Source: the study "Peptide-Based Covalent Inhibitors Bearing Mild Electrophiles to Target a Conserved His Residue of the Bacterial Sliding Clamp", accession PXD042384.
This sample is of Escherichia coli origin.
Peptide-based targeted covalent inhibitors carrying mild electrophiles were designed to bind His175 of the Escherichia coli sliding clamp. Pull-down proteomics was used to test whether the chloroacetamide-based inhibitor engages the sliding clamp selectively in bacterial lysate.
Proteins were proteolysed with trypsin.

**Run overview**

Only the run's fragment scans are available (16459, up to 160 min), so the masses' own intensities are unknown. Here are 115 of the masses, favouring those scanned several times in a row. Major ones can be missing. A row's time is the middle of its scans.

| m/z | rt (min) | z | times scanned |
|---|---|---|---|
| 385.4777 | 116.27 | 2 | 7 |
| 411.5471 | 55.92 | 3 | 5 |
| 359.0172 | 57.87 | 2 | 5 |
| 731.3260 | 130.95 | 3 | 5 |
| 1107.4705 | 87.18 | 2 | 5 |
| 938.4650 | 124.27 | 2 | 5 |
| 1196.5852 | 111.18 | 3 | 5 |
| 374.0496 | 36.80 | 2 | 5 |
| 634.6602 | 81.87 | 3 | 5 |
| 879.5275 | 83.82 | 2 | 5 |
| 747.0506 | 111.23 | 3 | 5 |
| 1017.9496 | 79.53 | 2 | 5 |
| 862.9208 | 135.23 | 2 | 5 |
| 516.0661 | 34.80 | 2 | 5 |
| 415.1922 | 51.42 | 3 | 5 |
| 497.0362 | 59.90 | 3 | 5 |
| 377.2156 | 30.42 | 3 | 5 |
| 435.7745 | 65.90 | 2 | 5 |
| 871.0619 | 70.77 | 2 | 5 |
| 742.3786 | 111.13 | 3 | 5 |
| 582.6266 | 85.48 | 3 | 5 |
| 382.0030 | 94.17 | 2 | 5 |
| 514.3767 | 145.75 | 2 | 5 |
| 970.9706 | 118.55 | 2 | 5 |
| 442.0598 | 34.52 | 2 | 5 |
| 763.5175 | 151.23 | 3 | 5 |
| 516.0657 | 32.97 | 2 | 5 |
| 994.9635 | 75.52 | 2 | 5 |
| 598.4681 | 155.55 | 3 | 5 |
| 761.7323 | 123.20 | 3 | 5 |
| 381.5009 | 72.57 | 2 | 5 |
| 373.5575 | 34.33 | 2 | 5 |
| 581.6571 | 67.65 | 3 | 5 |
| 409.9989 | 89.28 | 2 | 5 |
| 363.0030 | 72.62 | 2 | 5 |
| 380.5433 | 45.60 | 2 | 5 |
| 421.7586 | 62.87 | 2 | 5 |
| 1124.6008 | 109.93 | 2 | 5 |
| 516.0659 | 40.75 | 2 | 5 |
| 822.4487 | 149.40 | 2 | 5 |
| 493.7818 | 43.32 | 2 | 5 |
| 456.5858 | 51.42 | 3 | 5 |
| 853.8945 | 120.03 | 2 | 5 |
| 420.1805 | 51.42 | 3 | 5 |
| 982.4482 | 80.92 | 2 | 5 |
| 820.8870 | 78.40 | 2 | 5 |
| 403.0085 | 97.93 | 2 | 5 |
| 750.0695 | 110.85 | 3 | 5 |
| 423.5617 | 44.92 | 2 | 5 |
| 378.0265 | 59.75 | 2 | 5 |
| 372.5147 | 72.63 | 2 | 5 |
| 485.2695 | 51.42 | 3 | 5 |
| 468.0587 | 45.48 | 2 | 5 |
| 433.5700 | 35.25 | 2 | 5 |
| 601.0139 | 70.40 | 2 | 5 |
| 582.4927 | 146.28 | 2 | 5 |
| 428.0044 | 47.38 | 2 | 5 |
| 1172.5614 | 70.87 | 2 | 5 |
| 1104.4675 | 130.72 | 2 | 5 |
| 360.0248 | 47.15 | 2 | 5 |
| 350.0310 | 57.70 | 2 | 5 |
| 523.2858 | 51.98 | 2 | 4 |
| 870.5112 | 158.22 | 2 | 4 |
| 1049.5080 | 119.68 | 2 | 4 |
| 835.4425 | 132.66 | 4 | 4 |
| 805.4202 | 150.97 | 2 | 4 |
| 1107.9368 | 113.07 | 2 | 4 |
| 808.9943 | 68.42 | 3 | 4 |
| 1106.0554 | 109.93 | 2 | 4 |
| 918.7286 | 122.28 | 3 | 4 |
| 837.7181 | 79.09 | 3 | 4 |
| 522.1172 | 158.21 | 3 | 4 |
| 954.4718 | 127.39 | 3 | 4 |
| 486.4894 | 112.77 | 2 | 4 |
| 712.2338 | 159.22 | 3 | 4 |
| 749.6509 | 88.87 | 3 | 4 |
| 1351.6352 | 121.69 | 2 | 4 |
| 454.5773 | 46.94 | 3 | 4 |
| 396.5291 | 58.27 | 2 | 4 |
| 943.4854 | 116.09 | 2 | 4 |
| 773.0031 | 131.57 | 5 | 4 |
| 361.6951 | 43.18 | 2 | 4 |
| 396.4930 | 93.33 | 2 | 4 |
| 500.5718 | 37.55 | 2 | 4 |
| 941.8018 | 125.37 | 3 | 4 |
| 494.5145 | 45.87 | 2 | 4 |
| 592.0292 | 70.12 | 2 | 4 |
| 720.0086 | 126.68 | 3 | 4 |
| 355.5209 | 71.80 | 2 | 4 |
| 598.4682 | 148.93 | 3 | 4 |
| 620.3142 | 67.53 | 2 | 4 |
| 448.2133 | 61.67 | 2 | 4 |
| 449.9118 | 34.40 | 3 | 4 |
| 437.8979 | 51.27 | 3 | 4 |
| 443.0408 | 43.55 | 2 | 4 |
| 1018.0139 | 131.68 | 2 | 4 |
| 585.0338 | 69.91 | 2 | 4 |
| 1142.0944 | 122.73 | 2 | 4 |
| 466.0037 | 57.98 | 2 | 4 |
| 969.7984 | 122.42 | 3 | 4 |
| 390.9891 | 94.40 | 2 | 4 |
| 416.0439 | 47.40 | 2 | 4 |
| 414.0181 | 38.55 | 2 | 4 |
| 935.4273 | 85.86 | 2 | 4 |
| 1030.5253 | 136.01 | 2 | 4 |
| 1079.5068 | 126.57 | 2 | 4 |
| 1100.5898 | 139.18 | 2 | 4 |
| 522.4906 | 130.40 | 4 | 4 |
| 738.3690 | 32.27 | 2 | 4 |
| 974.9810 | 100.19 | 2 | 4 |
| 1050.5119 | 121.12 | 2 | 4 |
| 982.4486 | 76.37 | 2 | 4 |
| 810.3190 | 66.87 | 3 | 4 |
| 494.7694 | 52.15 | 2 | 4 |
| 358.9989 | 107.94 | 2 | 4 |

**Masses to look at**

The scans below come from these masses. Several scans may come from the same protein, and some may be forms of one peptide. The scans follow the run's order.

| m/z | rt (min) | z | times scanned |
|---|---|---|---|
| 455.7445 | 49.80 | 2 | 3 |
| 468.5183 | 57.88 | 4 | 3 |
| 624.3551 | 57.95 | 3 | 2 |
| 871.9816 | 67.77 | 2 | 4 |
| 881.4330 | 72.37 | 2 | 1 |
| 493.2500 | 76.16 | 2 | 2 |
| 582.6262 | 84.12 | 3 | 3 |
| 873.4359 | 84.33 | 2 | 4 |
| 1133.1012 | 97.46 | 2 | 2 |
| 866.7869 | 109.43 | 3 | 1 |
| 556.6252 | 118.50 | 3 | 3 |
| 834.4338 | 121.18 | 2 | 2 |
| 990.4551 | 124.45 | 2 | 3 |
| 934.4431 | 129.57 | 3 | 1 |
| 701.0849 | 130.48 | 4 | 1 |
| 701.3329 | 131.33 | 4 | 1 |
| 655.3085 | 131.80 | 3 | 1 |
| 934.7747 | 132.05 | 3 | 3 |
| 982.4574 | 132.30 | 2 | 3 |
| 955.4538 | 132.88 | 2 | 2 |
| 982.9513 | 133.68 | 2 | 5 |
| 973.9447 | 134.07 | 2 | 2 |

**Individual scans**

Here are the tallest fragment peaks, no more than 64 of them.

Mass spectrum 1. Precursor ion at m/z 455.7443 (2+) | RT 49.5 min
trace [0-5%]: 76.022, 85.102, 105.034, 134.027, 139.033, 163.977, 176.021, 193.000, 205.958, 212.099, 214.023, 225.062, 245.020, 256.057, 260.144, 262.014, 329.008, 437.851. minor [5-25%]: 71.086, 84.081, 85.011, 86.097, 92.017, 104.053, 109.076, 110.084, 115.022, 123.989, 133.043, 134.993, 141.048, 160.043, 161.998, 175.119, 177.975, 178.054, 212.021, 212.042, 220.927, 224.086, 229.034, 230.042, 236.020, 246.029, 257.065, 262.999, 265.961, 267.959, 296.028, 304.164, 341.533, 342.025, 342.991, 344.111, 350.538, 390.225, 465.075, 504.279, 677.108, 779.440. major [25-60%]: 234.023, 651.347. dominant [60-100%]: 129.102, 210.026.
Assigned peaks:
175.12 → y(1) +R
304.16 → y(2) +E
504.28 → y(4) +TV
651.35 → y(5) +F
779.44 → y(6) +K
390.23 → y(6)^2
260.14 → b(2) +MK
84.08 → immonium K-NH3
104.05 → immonium M
Proposed peptide: MKFTVER
ID confidence: fairly high
Lower-ranked matches: none

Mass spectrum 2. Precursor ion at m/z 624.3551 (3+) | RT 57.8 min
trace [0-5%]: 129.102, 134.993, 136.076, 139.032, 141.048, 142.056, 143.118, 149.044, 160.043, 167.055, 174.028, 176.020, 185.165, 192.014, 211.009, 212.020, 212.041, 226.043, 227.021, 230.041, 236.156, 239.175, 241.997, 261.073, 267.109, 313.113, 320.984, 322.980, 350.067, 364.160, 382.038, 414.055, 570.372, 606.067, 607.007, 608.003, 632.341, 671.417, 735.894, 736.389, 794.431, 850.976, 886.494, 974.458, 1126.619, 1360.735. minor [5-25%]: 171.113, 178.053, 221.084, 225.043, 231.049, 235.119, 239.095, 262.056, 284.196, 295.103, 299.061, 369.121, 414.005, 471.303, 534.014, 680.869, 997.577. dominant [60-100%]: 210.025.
Assigned peaks:
471.30 → y(4)
236.16 → y(4)^2
570.37 → y(5) +V
671.42 → y(6) +T
997.58 → y(10)
1126.62 → y(11) +E
632.34 → y(12)^2 +H
1360.74 → y(13) +P
680.87 → y(13)^2
794.43 → y(15)^2 +VQ
850.98 → y(16)^2 +L
886.49 → y(17)^2 +A
171.11 → b(2) +VA
284.20 → b(3) +L
129.10 → y(1)-H2O
735.89 → y(14)-H2O^2
736.39 → y(14)-NH3^2
143.12 → a(2)
Proposed peptide: VALVQPHEPGATTVPARK
ID confidence: high
Lower-ranked matches: none

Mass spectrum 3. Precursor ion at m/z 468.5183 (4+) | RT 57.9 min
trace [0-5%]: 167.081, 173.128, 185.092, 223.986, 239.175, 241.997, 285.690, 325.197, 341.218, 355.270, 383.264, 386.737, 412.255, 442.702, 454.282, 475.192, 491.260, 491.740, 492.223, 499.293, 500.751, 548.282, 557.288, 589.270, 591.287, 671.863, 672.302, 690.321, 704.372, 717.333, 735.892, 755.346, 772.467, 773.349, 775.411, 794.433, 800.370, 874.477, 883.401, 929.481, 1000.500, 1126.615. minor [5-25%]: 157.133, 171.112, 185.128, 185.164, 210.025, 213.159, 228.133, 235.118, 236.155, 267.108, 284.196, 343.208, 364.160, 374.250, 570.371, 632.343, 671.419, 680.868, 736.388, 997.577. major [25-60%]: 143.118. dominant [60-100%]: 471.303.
The same neutral mass as scan 2, at another charge and at about the same time. Shared peaks include scan 2's y(4)^2, y(5), y(6), y(10), y(11), y(12)^2, y(13)^2 and y(15)^2.
Assigned peaks:
374.25 → y(3) +ARK
471.30 → y(4) +P
236.16 → y(4)^2
570.37 → y(5) +V
285.69 → y(5)^2
671.42 → y(6) +T
772.47 → y(7) +T
386.74 → y(7)^2
997.58 → y(10) +PGA
499.29 → y(10)^2
1126.62 → y(11) +E
632.34 → y(12)^2 +H
680.87 → y(13)^2 +P
794.43 → y(15)^2 +VQ
171.11 → b(2) +VA
284.20 → b(3) +L
383.26 → b(4) +V
874.48 → b(8)
671.86 → y(13)-H2O^2
735.89 → y(14)-H2O^2
736.39 → y(14)-NH3^2
143.12 → a(2)
355.27 → a(4)
157.13 → int(AL-CO)
185.13 → int(AL)
185.16 → int(LV-CO)
213.16 → int(LV)
228.13 → int(VQ)
235.12 → int(PH)
267.11 → int(HE)
325.20 → int(PAR)
341.22 → int(LVQ)
364.16 → int(PHE)
412.26 → int(ALVQ)
492.22 → int(QPHE)
589.27 → int(PHEPGA)
Proposed peptide: VALVQPHEPGATTVPARK
ID confidence: high
Lower-ranked matches: none

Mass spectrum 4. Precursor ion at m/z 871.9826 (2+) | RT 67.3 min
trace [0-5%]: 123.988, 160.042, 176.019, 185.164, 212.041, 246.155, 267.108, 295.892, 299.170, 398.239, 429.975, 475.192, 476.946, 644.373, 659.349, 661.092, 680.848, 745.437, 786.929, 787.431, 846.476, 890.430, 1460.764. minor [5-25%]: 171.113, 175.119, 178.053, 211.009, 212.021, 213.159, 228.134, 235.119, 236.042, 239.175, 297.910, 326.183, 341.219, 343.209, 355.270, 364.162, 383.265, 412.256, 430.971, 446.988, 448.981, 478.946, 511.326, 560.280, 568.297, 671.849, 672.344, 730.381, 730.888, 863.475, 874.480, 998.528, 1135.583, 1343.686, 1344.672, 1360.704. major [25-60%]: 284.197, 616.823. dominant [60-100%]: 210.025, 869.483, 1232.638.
Relative to scan 2, this peptide measures about 128.09 Da lighter. Shared peaks include that scan's b(2) and b(3). Shifted by that mass, divided by the ion's charge: scan 2's y(4) to 343.21 (y(3) here), y(10) to 869.48 (y(9) here), y(11) to 998.53 (y(10) here), y(12)^2 to 568.30 (y(11)^2 here), y(13) to 1232.64 (y(12) here).
Assigned peaks:
175.12 → y(1) +R
246.16 → y(2) +A
343.21 → y(3) +P
644.37 → y(6) +TTV
869.48 → y(9) +PGA
998.53 → y(10) +E
1135.58 → y(11) +H
568.30 → y(11)^2
1232.64 → y(12) +P
616.82 → y(12)^2
1360.70 → y(13) +Q
680.85 → y(13)^2
730.38 → y(14)^2 +V
786.93 → y(15)^2 +L
171.11 → b(2) +VA
284.20 → b(3) +L
383.27 → b(4) +V
511.33 → b(5) +Q
745.44 → b(7) +PH
874.48 → b(8) +E
326.18 → y(3)-NH3
671.85 → y(13)-H2O^2
672.34 → y(13)-NH3^2
355.27 → a(4)
863.48 → p-NH3^2
185.16 → int(LV-CO)
213.16 → int(LV)
228.13 → int(VQ)
235.12 → int(PH)
267.11 → int(HE)
341.22 → int(LVQ)
364.16 → int(PHE)
412.26 → int(ALVQ)
730.89 → y(14)^2 M+1
787.43 → y(15)^2 M+1
Proposed peptide: VALVQPHEPGATTVPAR
ID confidence: high
Lower-ranked matches: none

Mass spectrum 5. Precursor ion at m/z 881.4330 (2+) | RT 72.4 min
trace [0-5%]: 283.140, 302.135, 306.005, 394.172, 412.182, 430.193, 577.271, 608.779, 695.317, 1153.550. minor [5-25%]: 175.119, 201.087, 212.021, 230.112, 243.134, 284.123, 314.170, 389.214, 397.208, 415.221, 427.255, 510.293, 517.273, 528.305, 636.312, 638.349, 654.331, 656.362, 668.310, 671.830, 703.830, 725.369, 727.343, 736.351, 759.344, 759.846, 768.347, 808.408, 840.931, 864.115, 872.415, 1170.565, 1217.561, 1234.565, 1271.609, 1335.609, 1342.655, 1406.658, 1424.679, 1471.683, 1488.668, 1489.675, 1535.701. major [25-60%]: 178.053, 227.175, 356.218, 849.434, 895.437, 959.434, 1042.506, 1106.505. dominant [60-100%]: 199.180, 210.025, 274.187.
Assigned peaks:
175.12 → y(1) +R
274.19 → y(2) +V
389.21 → y(3) +D
517.27 → y(4) +Q
654.33 → y(5) +H
725.37 → y(6) +A
959.43 → y(8) +SM[Oxidation]
1106.51 → y(9) +F
1234.57 → y(10) +Q
1335.61 → y(11) +T
668.31 → y(11)^2
1406.66 → y(12) +A
703.83 → y(12)^2
1535.70 → y(13) +E
768.35 → y(13)^2
227.18 → b(2) +LI
356.22 → b(3) +E
427.26 → b(4) +A
528.31 → b(5) +T
656.36 → b(6) +Q
1488.67 → b(13)
808.41 → y(7)-CH4SO
895.44 → y(8)-CH4SO
1042.51 → y(9)-CH4SO
1170.57 → y(10)-CH4SO
608.78 → y(10)-H2O^2
1271.61 → y(11)-CH4SO
636.31 → y(11)-CH4SO^2
1342.66 → y(12)-CH4SO
671.83 → y(12)-CH4SO^2
695.32 → y(12)-NH3^2
1471.68 → y(13)-CH4SO
736.35 → y(13)-CH4SO^2
759.34 → y(13)-H2O^2
510.29 → b(5)-H2O
638.35 → b(6)-H2O
1424.68 → b(13)-CH4SO
199.18 → a(2)
849.43 → p-CH4SO^2
201.09 → int(EA)
230.11 → int(TQ)
243.13 → int(IE)
284.12 → int(EAT-H2O)
302.14 → int(EAT)
314.17 → int(IEA)
415.22 → int(IEAT)
430.19 → int(EATQ)
759.85 → y(13)-H2O^2 M+1
1489.68 → b(13) M+1
Proposed peptide: LIEATQFSM[Oxidation]AHQDVR
ID confidence: high
Lower-ranked matches: none

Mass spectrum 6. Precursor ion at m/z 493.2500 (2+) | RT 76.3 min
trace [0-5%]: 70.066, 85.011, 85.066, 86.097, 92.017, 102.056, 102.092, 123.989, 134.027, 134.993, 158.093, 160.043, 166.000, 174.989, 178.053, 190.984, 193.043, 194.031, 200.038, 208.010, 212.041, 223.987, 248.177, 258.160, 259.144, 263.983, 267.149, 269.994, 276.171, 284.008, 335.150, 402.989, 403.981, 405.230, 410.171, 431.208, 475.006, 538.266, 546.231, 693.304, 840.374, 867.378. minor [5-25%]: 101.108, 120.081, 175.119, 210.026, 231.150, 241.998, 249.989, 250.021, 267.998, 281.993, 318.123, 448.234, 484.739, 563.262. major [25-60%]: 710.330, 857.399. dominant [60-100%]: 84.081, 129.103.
Assigned peaks:
175.12 → y(1) +R
335.15 → y(2) +C[Carbamidomethyl]
448.23 → y(3) +I
563.26 → y(4) +D
710.33 → y(5) +F
857.40 → y(6) +F
276.17 → b(2) +KF
538.27 → b(4) +FD
158.09 → y(1)-NH3
318.12 → y(2)-NH3
431.21 → y(3)-NH3
546.23 → y(4)-NH3
693.30 → y(5)-NH3
840.37 → y(6)-NH3
258.16 → b(2)-H2O
259.14 → b(2)-NH3
405.23 → b(3)-H2O
101.11 → a(1)
248.18 → a(2)
484.74 → p-NH3^2
410.17 → int(FFD)
84.08 → immonium K-NH3
86.10 → immonium L/I
120.08 → immonium F
Proposed peptide: KFFDIC[Carbamidomethyl]R
ID confidence: high
Lower-ranked matches: none

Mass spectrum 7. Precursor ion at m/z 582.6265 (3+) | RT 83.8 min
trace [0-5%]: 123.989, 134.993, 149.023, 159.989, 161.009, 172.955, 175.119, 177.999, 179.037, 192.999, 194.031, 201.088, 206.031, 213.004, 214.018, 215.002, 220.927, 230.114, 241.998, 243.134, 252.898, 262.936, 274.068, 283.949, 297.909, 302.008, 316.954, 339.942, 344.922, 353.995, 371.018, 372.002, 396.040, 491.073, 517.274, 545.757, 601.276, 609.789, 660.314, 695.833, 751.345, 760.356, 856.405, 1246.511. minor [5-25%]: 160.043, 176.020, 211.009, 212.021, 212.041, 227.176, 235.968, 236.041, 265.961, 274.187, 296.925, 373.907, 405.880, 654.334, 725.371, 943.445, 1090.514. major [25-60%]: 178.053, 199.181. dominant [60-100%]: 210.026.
Relative to scan 5, this peptide measures about 15.99 Da lighter. The peaks in common include scan 5's b(2), y(1), y(2), y(4), y(5) and y(6). Moved by the same mass, divided by the ion's charge: scan 5's y(8) to 943.45, y(9) to 1090.51, y(11)^2 to 660.31, y(12)^2 to 695.83, y(13)^2 to 760.36.
Assigned peaks:
175.12 → y(1) +R
274.19 → y(2) +V
517.27 → y(4) +QD
654.33 → y(5) +H
725.37 → y(6) +A
856.41 → y(7) +M
943.45 → y(8) +S
1090.51 → y(9) +F
545.76 → y(9)^2
609.79 → y(10)^2 +Q
660.31 → y(11)^2 +T
695.83 → y(12)^2 +A
760.36 → y(13)^2 +E
227.18 → b(2) +LI
601.28 → y(10)-NH3^2
751.35 → y(13)-H2O^2
199.18 → a(2)
Proposed peptide: LIEATQFSMAHQDVR
ID confidence: high
Lower-ranked matches: none

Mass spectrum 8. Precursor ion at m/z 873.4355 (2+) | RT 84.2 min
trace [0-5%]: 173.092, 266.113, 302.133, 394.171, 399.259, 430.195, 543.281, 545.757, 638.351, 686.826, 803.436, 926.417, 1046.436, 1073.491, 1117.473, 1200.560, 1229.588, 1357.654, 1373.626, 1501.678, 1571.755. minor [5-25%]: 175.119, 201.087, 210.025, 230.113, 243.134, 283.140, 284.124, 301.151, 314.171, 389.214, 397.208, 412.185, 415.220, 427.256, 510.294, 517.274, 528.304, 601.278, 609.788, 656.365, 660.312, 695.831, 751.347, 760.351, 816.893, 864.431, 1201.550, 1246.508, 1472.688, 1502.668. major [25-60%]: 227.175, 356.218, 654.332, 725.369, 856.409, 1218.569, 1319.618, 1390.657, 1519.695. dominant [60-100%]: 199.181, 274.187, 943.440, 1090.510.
Same neutral mass as scan 7, in a different charge state and at about the same time. Recurring here: scan 7's y(7), y(8), y(9), y(9)^2, y(10)^2, y(11)^2, y(12)^2 and y(13)^2.
Assigned peaks:
175.12 → y(1) +R
274.19 → y(2) +V
389.21 → y(3) +D
517.27 → y(4) +Q
654.33 → y(5) +H
725.37 → y(6) +A
856.41 → y(7) +M
943.44 → y(8) +S
1090.51 → y(9) +F
545.76 → y(9)^2
1218.57 → y(10) +Q
609.79 → y(10)^2
1319.62 → y(11) +T
660.31 → y(11)^2
1390.66 → y(12) +A
695.83 → y(12)^2
1519.70 → y(13) +E
760.35 → y(13)^2
816.89 → y(14)^2 +I
227.18 → b(2) +LI
356.22 → b(3) +E
427.26 → b(4) +A
528.30 → b(5) +T
656.37 → b(6) +Q
803.44 → b(7) +F
1229.59 → b(11)
1357.65 → b(12) +Q
1472.69 → b(13) +D
1571.76 → b(14) +V
926.42 → y(8)-NH3
1073.49 → y(9)-NH3
1200.56 → y(10)-H2O
1201.55 → y(10)-NH3
601.28 → y(10)-NH3^2
1373.63 → y(12)-NH3
686.83 → y(12)-H2O^2
1501.68 → y(13)-H2O
1502.67 → y(13)-NH3
751.35 → y(13)-H2O^2
510.29 → b(5)-H2O
638.35 → b(6)-H2O
199.18 → a(2)
399.26 → a(4)
864.43 → p-H2O^2
173.09 → int(AT)
201.09 → int(EA)
230.11 → int(TQ)
243.13 → int(IE)
283.14 → int(ATQ-H2O)
284.12 → int(EAT-H2O)
301.15 → int(ATQ)
302.13 → int(EAT)
314.17 → int(IEA)
415.22 → int(IEAT)
430.20 → int(EATQ)
Proposed peptide: LIEATQFSMAHQDVR
ID confidence: high
Lower-ranked matches: none

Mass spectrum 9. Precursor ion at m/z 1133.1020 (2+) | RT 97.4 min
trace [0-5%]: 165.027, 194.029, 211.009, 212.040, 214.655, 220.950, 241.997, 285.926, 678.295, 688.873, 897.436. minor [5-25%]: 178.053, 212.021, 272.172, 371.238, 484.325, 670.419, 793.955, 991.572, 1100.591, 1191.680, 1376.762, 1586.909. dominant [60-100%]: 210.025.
Assigned peaks:
272.17 → y(2) +PR
371.24 → y(3) +V
484.33 → y(4) +I
670.42 → y(6) +SV
991.57 → y(9) +PSH
1191.68 → y(11) +SL
1376.76 → y(13) +GQ
688.87 → y(13)^2
1586.91 → y(15) +PI
793.96 → y(15)^2
678.30 → b(6)
Proposed peptide: LAVC[Carbamidomethyl]SM[Oxidation]PIGQSLPSHSVIVPR isolated at M+1
ID confidence: fairly high
Lower-ranked matches: none

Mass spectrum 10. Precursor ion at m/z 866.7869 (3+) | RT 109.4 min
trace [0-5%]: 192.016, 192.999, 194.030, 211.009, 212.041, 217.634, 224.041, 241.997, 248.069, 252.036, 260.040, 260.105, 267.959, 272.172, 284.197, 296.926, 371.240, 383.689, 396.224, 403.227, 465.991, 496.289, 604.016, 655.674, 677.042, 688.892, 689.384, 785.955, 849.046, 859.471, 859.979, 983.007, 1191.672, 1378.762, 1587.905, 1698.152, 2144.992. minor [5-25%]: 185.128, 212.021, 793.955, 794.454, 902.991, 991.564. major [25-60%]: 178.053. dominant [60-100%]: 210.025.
Assigned peaks:
272.17 → y(2) +PR
371.24 → y(3) +V
991.56 → y(9)
496.29 → y(9)^2
1191.67 → y(11) +SL
688.89 → y(13)^2 +GQ
793.96 → y(15)^2 +PI
859.47 → y(16)^2 +M
902.99 → y(17)^2 +S
983.01 → y(18)^2 +C[Carbamidomethyl]
794.45 → y(15)^2 M+1
859.98 → y(16)^2 M+1
Proposed peptide: GHRLAVC[Carbamidomethyl]SMPIGQSLPSHSVIVPR
ID confidence: fairly high
Lower-ranked matches: none

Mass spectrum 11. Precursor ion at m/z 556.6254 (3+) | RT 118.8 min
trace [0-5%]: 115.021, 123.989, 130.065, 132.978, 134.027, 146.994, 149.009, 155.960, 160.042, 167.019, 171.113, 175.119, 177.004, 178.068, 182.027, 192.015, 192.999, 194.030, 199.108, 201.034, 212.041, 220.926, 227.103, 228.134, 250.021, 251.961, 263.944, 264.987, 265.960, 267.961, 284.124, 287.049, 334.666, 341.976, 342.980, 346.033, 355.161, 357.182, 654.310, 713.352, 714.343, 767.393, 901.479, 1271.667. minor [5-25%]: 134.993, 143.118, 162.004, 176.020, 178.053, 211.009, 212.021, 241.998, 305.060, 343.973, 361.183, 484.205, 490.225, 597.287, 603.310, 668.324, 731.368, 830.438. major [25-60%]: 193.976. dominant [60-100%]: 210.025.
Assigned peaks:
175.12 → y(1) +R
361.18 → y(3) +GE
490.23 → y(4) +E
603.31 → y(5) +L
731.37 → y(6) +Q
830.44 → y(7) +V
901.48 → y(8) +A
1271.67 → y(12)
171.11 → b(2) +GL
654.31 → b(7)
767.39 → b(8) +I
713.35 → y(6)-H2O
714.34 → y(6)-NH3
357.18 → y(6)-H2O^2
143.12 → a(2)
Proposed peptide: GLPEGAEIAVQLEGER
ID confidence: high
Lower-ranked matches: none

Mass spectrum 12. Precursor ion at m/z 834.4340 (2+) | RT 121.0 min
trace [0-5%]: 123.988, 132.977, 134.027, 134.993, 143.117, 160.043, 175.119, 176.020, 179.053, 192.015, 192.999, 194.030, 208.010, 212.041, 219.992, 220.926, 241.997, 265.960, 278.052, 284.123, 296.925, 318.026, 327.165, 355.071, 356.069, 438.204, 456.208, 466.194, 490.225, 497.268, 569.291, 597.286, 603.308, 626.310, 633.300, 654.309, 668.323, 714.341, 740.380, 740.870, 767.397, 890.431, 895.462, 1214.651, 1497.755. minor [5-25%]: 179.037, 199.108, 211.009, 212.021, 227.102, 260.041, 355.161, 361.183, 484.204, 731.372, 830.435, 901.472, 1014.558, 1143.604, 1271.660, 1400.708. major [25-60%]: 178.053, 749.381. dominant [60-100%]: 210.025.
The same neutral mass as scan 11, in a different charge state, but 2 min later. Shared peaks include that scan's y(1), y(3), y(4), y(5), y(6), y(7), y(8) and y(12).
Assigned peaks:
175.12 → y(1) +R
361.18 → y(3) +GE
490.23 → y(4) +E
603.31 → y(5) +L
731.37 → y(6) +Q
830.44 → y(7) +V
901.47 → y(8) +A
1014.56 → y(9) +I
1143.60 → y(10) +E
1271.66 → y(12) +GA
1400.71 → y(13) +E
1497.76 → y(14) +P
749.38 → y(14)^2
654.31 → b(7)
767.40 → b(8) +I
714.34 → y(6)-NH3
740.38 → y(14)-H2O^2
740.87 → y(14)-NH3^2
143.12 → a(2)
626.31 → a(7)
284.12 → int(PEG)
355.16 → int(PEGA)
484.20 → int(PEGAE)
597.29 → int(PEGAEI)
Proposed peptide: GLPEGAEIAVQLEGER
ID confidence: high
Lower-ranked matches: none

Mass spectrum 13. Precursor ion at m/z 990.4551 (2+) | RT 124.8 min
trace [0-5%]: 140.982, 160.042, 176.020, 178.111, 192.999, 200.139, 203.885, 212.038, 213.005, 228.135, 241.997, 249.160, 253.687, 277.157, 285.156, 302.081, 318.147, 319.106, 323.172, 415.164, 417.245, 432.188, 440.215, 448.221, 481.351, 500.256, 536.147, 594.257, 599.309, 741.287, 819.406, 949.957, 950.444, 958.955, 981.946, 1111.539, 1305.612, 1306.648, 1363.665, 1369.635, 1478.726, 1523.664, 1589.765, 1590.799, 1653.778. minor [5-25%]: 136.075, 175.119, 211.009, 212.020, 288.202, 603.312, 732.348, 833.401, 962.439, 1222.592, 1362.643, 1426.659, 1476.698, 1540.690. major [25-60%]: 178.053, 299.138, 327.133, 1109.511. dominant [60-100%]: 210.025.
Assigned peaks:
175.12 → y(1) +R
288.20 → y(2) +L
417.25 → y(3) +E
603.31 → y(5) +GE
732.35 → y(6) +E
833.40 → y(7) +T
962.44 → y(8) +E
1109.51 → y(9) +F
1222.59 → y(10) +L
1369.64 → y(11) +M[Oxidation]
1426.66 → y(12) +G
1540.69 → y(13) +N
1653.78 → y(14) +L
327.13 → b(2) +YY
440.22 → b(3) +L
1362.64 → y(12)-CH4SO
1476.70 → y(13)-CH4SO
1523.66 → y(13)-NH3
594.26 → b(5)-NH3
741.29 → b(6)-NH3
299.14 → a(2)
981.95 → p-NH3^2
200.14 → int(LN-CO)
228.14 → int(LN)
285.16 → int(LNG)
318.15 → int(GM[Oxidation]L)
319.11 → int(NGM[Oxidation])
432.19 → int(LNGM[Oxidation])
448.22 → int(YLNG)
136.08 → immonium Y
Proposed peptide: YYLNGM[Oxidation]LFETEGEELR
ID confidence: high
Lower-ranked matches: none

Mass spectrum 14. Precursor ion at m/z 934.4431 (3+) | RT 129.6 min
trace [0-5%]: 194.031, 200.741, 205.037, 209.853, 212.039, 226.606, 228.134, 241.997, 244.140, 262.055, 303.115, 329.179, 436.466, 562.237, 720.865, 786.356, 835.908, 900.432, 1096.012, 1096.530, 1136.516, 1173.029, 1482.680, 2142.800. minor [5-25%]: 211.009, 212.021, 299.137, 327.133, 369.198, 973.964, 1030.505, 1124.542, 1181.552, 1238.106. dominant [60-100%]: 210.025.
Assigned peaks:
369.20 → y(3) +GHR
720.87 → y(13)^2
835.91 → y(15)^2 +TE
900.43 → y(16)^2 +E
973.96 → y(17)^2 +F
1030.51 → y(18)^2 +L
1096.01 → y(19)^2 +M
1124.54 → y(20)^2 +G
1181.55 → y(21)^2 +N
1238.11 → y(22)^2 +L
327.13 → b(2) +YY
1173.03 → y(21)-NH3^2
299.14 → a(2)
Proposed peptide: YYLNGMLFETEGEELRTVATDGHR
ID confidence: fairly high
Lower-ranked matches: none

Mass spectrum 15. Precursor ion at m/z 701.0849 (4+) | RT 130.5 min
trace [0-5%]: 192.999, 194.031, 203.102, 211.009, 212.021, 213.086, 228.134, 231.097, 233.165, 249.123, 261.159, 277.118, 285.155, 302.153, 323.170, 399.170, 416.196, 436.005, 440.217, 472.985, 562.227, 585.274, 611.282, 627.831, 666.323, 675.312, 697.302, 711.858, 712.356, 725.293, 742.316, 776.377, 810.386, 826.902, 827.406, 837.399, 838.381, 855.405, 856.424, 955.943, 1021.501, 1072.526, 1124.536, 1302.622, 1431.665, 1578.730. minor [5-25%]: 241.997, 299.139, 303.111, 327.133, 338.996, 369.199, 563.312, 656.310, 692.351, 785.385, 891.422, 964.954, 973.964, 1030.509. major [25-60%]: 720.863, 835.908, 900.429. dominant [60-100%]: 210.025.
The same neutral mass as scan 14, at another charge. The peaks in common include that scan's b(2), y(3), y(13)^2, y(15)^2, y(16)^2, y(17)^2, y(18)^2 and y(20)^2.
Assigned peaks:
369.20 → y(3) +GHR
585.27 → y(5) +TD
656.31 → y(6) +A
856.42 → y(8) +TV
563.31 → y(10)^2 +LR
627.83 → y(11)^2 +E
692.35 → y(12)^2 +E
720.86 → y(13)^2 +G
785.39 → y(14)^2 +E
835.91 → y(15)^2 +T
900.43 → y(16)^2 +E
973.96 → y(17)^2 +F
1030.51 → y(18)^2 +L
1124.54 → y(20)^2 +GM
327.13 → b(2) +YY
440.22 → b(3) +L
611.28 → b(5) +NG
742.32 → b(6) +M
855.41 → b(7) +L
711.86 → y(13)-H2O^2
712.36 → y(13)-NH3^2
776.38 → y(14)-H2O^2
826.90 → y(15)-H2O^2
891.42 → y(16)-H2O^2
1021.50 → y(18)-H2O^2
725.29 → b(6)-NH3
837.40 → b(7)-H2O
838.38 → b(7)-NH3
299.14 → a(2)
827.41 → a(7)
203.10 → int(ET-CO)
213.09 → int(ET-H2O)
228.13 → int(LN)
231.10 → int(ET)
233.17 → int(LF-CO)
249.12 → int(FE-CO)
261.16 → int(LF)
277.12 → int(FE)
285.16 → int(LNG)
302.15 → int(GML)
303.11 → int(NGM)
416.20 → int(LNGM)
Proposed peptide: YYLNGMLFETEGEELRTVATDGHR
ID confidence: high
Lower-ranked matches: none

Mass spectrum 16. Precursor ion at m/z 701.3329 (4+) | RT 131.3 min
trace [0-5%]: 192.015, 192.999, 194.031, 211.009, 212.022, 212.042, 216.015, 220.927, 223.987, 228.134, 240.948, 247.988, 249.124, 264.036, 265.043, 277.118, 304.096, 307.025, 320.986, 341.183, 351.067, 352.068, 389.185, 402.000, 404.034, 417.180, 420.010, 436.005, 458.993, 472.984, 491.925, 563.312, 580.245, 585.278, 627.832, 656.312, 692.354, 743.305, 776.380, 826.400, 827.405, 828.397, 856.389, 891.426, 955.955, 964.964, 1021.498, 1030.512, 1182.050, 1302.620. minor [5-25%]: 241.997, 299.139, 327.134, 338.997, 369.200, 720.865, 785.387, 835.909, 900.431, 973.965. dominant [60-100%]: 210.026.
Compared with scan 15, this peptide measures about 0.99 Da heavier. Recurring here: that scan's y(10)^2, y(11)^2, y(12)^2, y(13)^2, y(14)^2, y(15)^2, y(16)^2 and y(18)^2. Shifted by that mass: scan 15's b(6) to 743.31, b(7) to 856.39.
Assigned peaks:
369.20 → y(3) +GHR
585.28 → y(5) +TD
656.31 → y(6) +A
563.31 → y(10)^2
627.83 → y(11)^2 +E
692.35 → y(12)^2 +E
720.87 → y(13)^2 +G
785.39 → y(14)^2 +E
835.91 → y(15)^2 +T
900.43 → y(16)^2 +E
1030.51 → y(18)^2 +LF
1182.05 → y(21)^2 +N[Deamidated]GM
327.13 → b(2) +YY
743.31 → b(6)
856.39 → b(7) +L
776.38 → y(14)-H2O^2
891.43 → y(16)-H2O^2
964.96 → y(17)-H2O^2
1021.50 → y(18)-H2O^2
299.14 → a(2)
828.40 → a(7)
304.10 → int(N[Deamidated]GM)
417.18 → int(LN[Deamidated]GM)
Proposed peptide: YYLN[Deamidated]GMLFETEGEELRTVATDGHR
ID confidence: fairly high
Lower-ranked matches: none

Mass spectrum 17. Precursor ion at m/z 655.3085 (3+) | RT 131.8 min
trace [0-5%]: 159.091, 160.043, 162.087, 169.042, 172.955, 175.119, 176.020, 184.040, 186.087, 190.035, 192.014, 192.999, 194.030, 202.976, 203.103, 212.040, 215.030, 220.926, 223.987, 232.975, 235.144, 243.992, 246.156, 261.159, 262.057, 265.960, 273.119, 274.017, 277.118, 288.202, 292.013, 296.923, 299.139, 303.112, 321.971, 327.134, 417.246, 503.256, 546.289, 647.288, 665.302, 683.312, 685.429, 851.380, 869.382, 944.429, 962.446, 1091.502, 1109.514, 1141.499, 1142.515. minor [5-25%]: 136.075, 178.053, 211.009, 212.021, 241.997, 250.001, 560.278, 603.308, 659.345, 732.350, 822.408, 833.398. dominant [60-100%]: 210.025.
Compared with scan 13, the neutral mass is about 15.99 Da lighter. The peaks in common include that scan's y(1), y(2), y(3), y(5), y(6), y(7), y(8) and y(9).
Assigned peaks:
175.12 → y(1) +R
288.20 → y(2) +L
417.25 → y(3) +E
546.29 → y(4) +E
603.31 → y(5) +G
732.35 → y(6) +E
833.40 → y(7) +T
962.45 → y(8) +E
1109.51 → y(9) +F
327.13 → b(2) +YY
944.43 → y(8)-H2O
1091.50 → y(9)-H2O
299.14 → a(2)
136.08 → immonium Y
Proposed peptide: YYLNGMLFETEGEELR
ID confidence: high
Lower-ranked matches: none
Probably mixed in: NAHSATTWSGQYVGGAEAR [z=3] - b(2) 186.09, y(2) 246.16, y(5) 503.26, y(6) 560.28, y(7) 659.35, b(7) 683.31, y(8) 822.41, b(11) 1141.50

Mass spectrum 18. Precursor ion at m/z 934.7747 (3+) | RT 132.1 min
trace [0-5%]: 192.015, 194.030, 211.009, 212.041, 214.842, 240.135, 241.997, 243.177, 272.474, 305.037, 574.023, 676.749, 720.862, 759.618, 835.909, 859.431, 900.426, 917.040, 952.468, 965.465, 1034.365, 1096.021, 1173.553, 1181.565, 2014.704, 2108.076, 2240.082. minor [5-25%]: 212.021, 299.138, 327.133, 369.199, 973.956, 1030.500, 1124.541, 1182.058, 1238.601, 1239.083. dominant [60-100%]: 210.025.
The same neutral mass as scan 16, in a different charge state. Shared peaks include that scan's b(2), y(3), y(13)^2, y(15)^2, y(16)^2, y(18)^2 and y(21)^2.
Assigned peaks:
369.20 → y(3) +GHR
720.86 → y(13)^2
835.91 → y(15)^2 +TE
900.43 → y(16)^2 +E
1030.50 → y(18)^2 +LF
1096.02 → y(19)^2 +M
1124.54 → y(20)^2 +G
1182.06 → y(21)^2 +N[Deamidated]
1238.60 → y(22)^2 +L
327.13 → b(2) +YY
973.96 → b(16)^2
965.47 → y(17)-NH3^2
1173.55 → y(21)-NH3^2
299.14 → a(2)
Proposed peptide: YYLN[Deamidated]GMLFETEGEELRTVATDGHR
ID confidence: fairly high
Lower-ranked matches: none

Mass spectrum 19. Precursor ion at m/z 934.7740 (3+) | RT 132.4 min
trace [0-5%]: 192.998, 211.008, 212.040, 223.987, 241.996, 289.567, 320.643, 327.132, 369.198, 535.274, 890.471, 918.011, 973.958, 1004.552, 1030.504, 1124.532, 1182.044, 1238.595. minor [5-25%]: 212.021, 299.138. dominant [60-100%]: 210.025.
The same precursor as scan 18 and at about the same time. Shared peaks include scan 18's b(2), y(3), y(18)^2, y(20)^2, y(21)^2 and y(22)^2.
Assigned peaks:
369.20 → y(3) +GHR
1030.50 → y(18)^2
1124.53 → y(20)^2 +GM
1182.04 → y(21)^2 +N[Deamidated]
1238.60 → y(22)^2 +L
327.13 → b(2) +YY
299.14 → a(2)
Proposed peptide: YYLN[Deamidated]GMLFETEGEELRTVATDGHR
ID confidence: fairly high
Lower-ranked matches: none

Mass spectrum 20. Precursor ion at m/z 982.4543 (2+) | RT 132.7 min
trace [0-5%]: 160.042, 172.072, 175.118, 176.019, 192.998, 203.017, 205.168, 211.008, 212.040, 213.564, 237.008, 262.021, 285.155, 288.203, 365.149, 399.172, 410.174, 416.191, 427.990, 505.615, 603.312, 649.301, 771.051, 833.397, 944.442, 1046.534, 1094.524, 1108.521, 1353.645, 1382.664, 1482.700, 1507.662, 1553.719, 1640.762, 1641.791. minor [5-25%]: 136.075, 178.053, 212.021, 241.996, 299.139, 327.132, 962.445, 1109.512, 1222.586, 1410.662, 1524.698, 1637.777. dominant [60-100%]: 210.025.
The same neutral mass as scan 17, at another charge. The peaks in common include that scan's b(2), y(1), y(2), y(5), y(7), y(8) and y(9).
Assigned peaks:
175.12 → y(1) +R
288.20 → y(2) +L
603.31 → y(5) +GEE
833.40 → y(7) +TE
962.45 → y(8) +E
1109.51 → y(9) +F
1222.59 → y(10) +L
1353.65 → y(11) +M
1410.66 → y(12) +G
1524.70 → y(13) +N
1637.78 → y(14) +L
327.13 → b(2) +YY
944.44 → y(8)-H2O
1507.66 → y(13)-NH3
299.14 → a(2)
285.16 → int(LNG)
136.08 → immonium Y
Proposed peptide: YYLNGMLFETEGEELR
ID confidence: high
Lower-ranked matches: none

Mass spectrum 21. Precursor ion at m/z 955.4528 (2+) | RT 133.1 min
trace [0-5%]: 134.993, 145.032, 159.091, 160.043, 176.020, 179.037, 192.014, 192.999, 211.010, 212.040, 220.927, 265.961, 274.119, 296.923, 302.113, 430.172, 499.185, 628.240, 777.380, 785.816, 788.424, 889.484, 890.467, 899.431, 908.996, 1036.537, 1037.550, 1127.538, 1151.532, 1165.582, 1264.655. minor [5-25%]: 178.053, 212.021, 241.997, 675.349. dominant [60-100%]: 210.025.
Assigned peaks:
675.35 → y(6)
788.42 → y(7) +L
889.48 → y(8) +T
1036.54 → y(9) +F
1165.58 → y(10) +E
1264.66 → y(11) +V
302.11 → b(2) +DW
430.17 → b(3) +Q
499.19 → b(4)-H2O
628.24 → b(5)-H2O
274.12 → a(2)
159.09 → immonium W
Proposed peptide: DWQSEVEFTLPQATMK
ID confidence: high
Lower-ranked matches: none

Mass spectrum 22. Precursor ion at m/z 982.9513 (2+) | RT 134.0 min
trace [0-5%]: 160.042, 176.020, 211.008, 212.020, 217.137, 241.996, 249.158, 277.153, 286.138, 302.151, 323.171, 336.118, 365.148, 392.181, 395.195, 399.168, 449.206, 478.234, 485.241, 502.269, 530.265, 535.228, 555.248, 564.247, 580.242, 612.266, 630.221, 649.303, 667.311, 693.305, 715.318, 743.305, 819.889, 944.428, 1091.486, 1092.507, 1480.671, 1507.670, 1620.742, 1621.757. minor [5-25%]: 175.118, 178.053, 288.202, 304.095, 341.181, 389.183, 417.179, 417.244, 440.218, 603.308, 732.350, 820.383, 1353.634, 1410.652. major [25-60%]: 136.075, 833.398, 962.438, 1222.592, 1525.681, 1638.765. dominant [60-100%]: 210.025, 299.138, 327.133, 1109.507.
Relative to scan 17, this peptide measures about 0.98 Da heavier. The peaks in common include that scan's y(1), y(2), y(3), y(5), y(6), y(7), y(8) and y(9).
Assigned peaks:
175.12 → y(1) +R
288.20 → y(2) +L
417.24 → y(3) +E
603.31 → y(5) +GE
732.35 → y(6) +E
833.40 → y(7) +T
962.44 → y(8) +E
1109.51 → y(9) +F
1222.59 → y(10) +L
1353.63 → y(11) +M
1410.65 → y(12) +G
1525.68 → y(13) +N[Deamidated]
1638.77 → y(14) +L
819.89 → y(14)^2
327.13 → b(2) +YY
440.22 → b(3) +L
555.25 → b(4) +N[Deamidated]
612.27 → b(5) +G
743.31 → b(6) +M
715.32 → y(6)-NH3
944.43 → y(8)-H2O
1507.67 → y(13)-H2O
1620.74 → y(14)-H2O
299.14 → a(2)
249.16 → int(YL-CO)
277.15 → int(YL)
286.14 → int(LN[Deamidated]G)
302.15 → int(GML)
304.10 → int(N[Deamidated]GM)
392.18 → int(YLN[Deamidated])
417.18 → int(LN[Deamidated]GM)
136.08 → immonium Y
1621.76 → y(14)-H2O M+1
Proposed peptide: YYLN[Deamidated]GMLFETEGEELR
ID confidence: high
Lower-ranked matches: none

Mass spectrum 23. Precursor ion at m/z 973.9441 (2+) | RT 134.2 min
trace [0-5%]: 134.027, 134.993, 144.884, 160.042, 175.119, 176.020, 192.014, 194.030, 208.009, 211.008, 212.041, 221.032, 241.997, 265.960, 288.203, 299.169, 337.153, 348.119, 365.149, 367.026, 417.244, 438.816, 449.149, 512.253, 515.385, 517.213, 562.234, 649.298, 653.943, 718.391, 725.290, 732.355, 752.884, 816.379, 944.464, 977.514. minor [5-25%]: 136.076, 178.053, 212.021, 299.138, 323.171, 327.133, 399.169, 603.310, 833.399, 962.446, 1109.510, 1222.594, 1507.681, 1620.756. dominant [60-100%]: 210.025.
Compared with scan 20, this peptide measures about 17.02 Da lighter. Shared peaks include scan 20's b(2), y(1), y(2), y(5), y(7), y(8), y(9) and y(10). Shifted by that mass: scan 20's y(13) to 1507.68, y(14) to 1620.76.
Assigned peaks:
175.12 → y(1) +R
288.20 → y(2) +L
417.24 → y(3) +E
603.31 → y(5) +GE
732.36 → y(6) +E
833.40 → y(7) +T
962.45 → y(8) +E
1109.51 → y(9) +F
1222.59 → y(10) +L
1507.68 → y(13) +N[Ammonia-loss]GM
1620.76 → y(14) +L
327.13 → b(2) +YY
725.29 → b(6)
816.38 → y(7)-NH3
299.14 → a(2)
399.17 → int(LN[Ammonia-loss]GM)
136.08 → immonium Y
Proposed peptide: YYLN[Ammonia-loss]GMLFETEGEELR
ID confidence: medium
Lower-ranked matches: none

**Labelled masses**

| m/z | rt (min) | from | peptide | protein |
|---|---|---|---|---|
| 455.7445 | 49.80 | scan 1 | MKFTVER | dnaN |
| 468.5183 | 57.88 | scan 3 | VALVQPHEPGATTVPARK | dnaN |
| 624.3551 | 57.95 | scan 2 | VALVQPHEPGATTVPARK | dnaN |
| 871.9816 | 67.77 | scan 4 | VALVQPHEPGATTVPAR | dnaN |
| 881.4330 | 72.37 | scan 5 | LIEATQFSM[Oxidation]AHQDVR | dnaN |
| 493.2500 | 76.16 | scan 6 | KFFDIC[Carbamidomethyl]R | dnaN |
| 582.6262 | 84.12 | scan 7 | LIEATQFSMAHQDVR | dnaN |
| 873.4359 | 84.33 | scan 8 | LIEATQFSMAHQDVR | dnaN |
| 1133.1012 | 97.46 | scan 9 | LAVC[Carbamidomethyl]SM[Oxidation]PIGQSLPSHSVIVPR isolated at M+1 | dnaN |
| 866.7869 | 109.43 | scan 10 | GHRLAVC[Carbamidomethyl]SMPIGQSLPSHSVIVPR | dnaN |
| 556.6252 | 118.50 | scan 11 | GLPEGAEIAVQLEGER | dnaN |
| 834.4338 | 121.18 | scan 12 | GLPEGAEIAVQLEGER | dnaN |
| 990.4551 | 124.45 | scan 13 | YYLNGM[Oxidation]LFETEGEELR | dnaN |
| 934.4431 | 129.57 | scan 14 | YYLNGMLFETEGEELRTVATDGHR | dnaN |
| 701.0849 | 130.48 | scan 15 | YYLNGMLFETEGEELRTVATDGHR | dnaN |
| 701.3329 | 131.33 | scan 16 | YYLN[Deamidated]GMLFETEGEELRTVATDGHR | dnaN |
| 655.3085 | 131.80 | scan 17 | YYLNGMLFETEGEELR | dnaN |
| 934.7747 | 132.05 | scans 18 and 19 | YYLN[Deamidated]GMLFETEGEELRTVATDGHR | dnaN |
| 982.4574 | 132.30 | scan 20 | YYLNGMLFETEGEELR | dnaN |
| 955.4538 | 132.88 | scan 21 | DWQSEVEFTLPQATMK | dnaN |
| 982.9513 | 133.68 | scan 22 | YYLN[Deamidated]GMLFETEGEELR | dnaN |
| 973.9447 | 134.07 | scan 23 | YYLN[Ammonia-loss]GMLFETEGEELR (uncertain) | dnaN, if the peptide is right |

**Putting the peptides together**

- Scans 1, 2, 3, 4, 5, 6, 7, 8, 9, 10, 11, 12, 13, 14, 15, 16, 17, 18, 19, 20, 21 and 22: 11 peptides of Beta sliding clamp (dnaN, P0A990). These scans cover residues 1-7, 57-96, 121-136 and 138-197 of its 366 residues. Scan 23 may belong here too.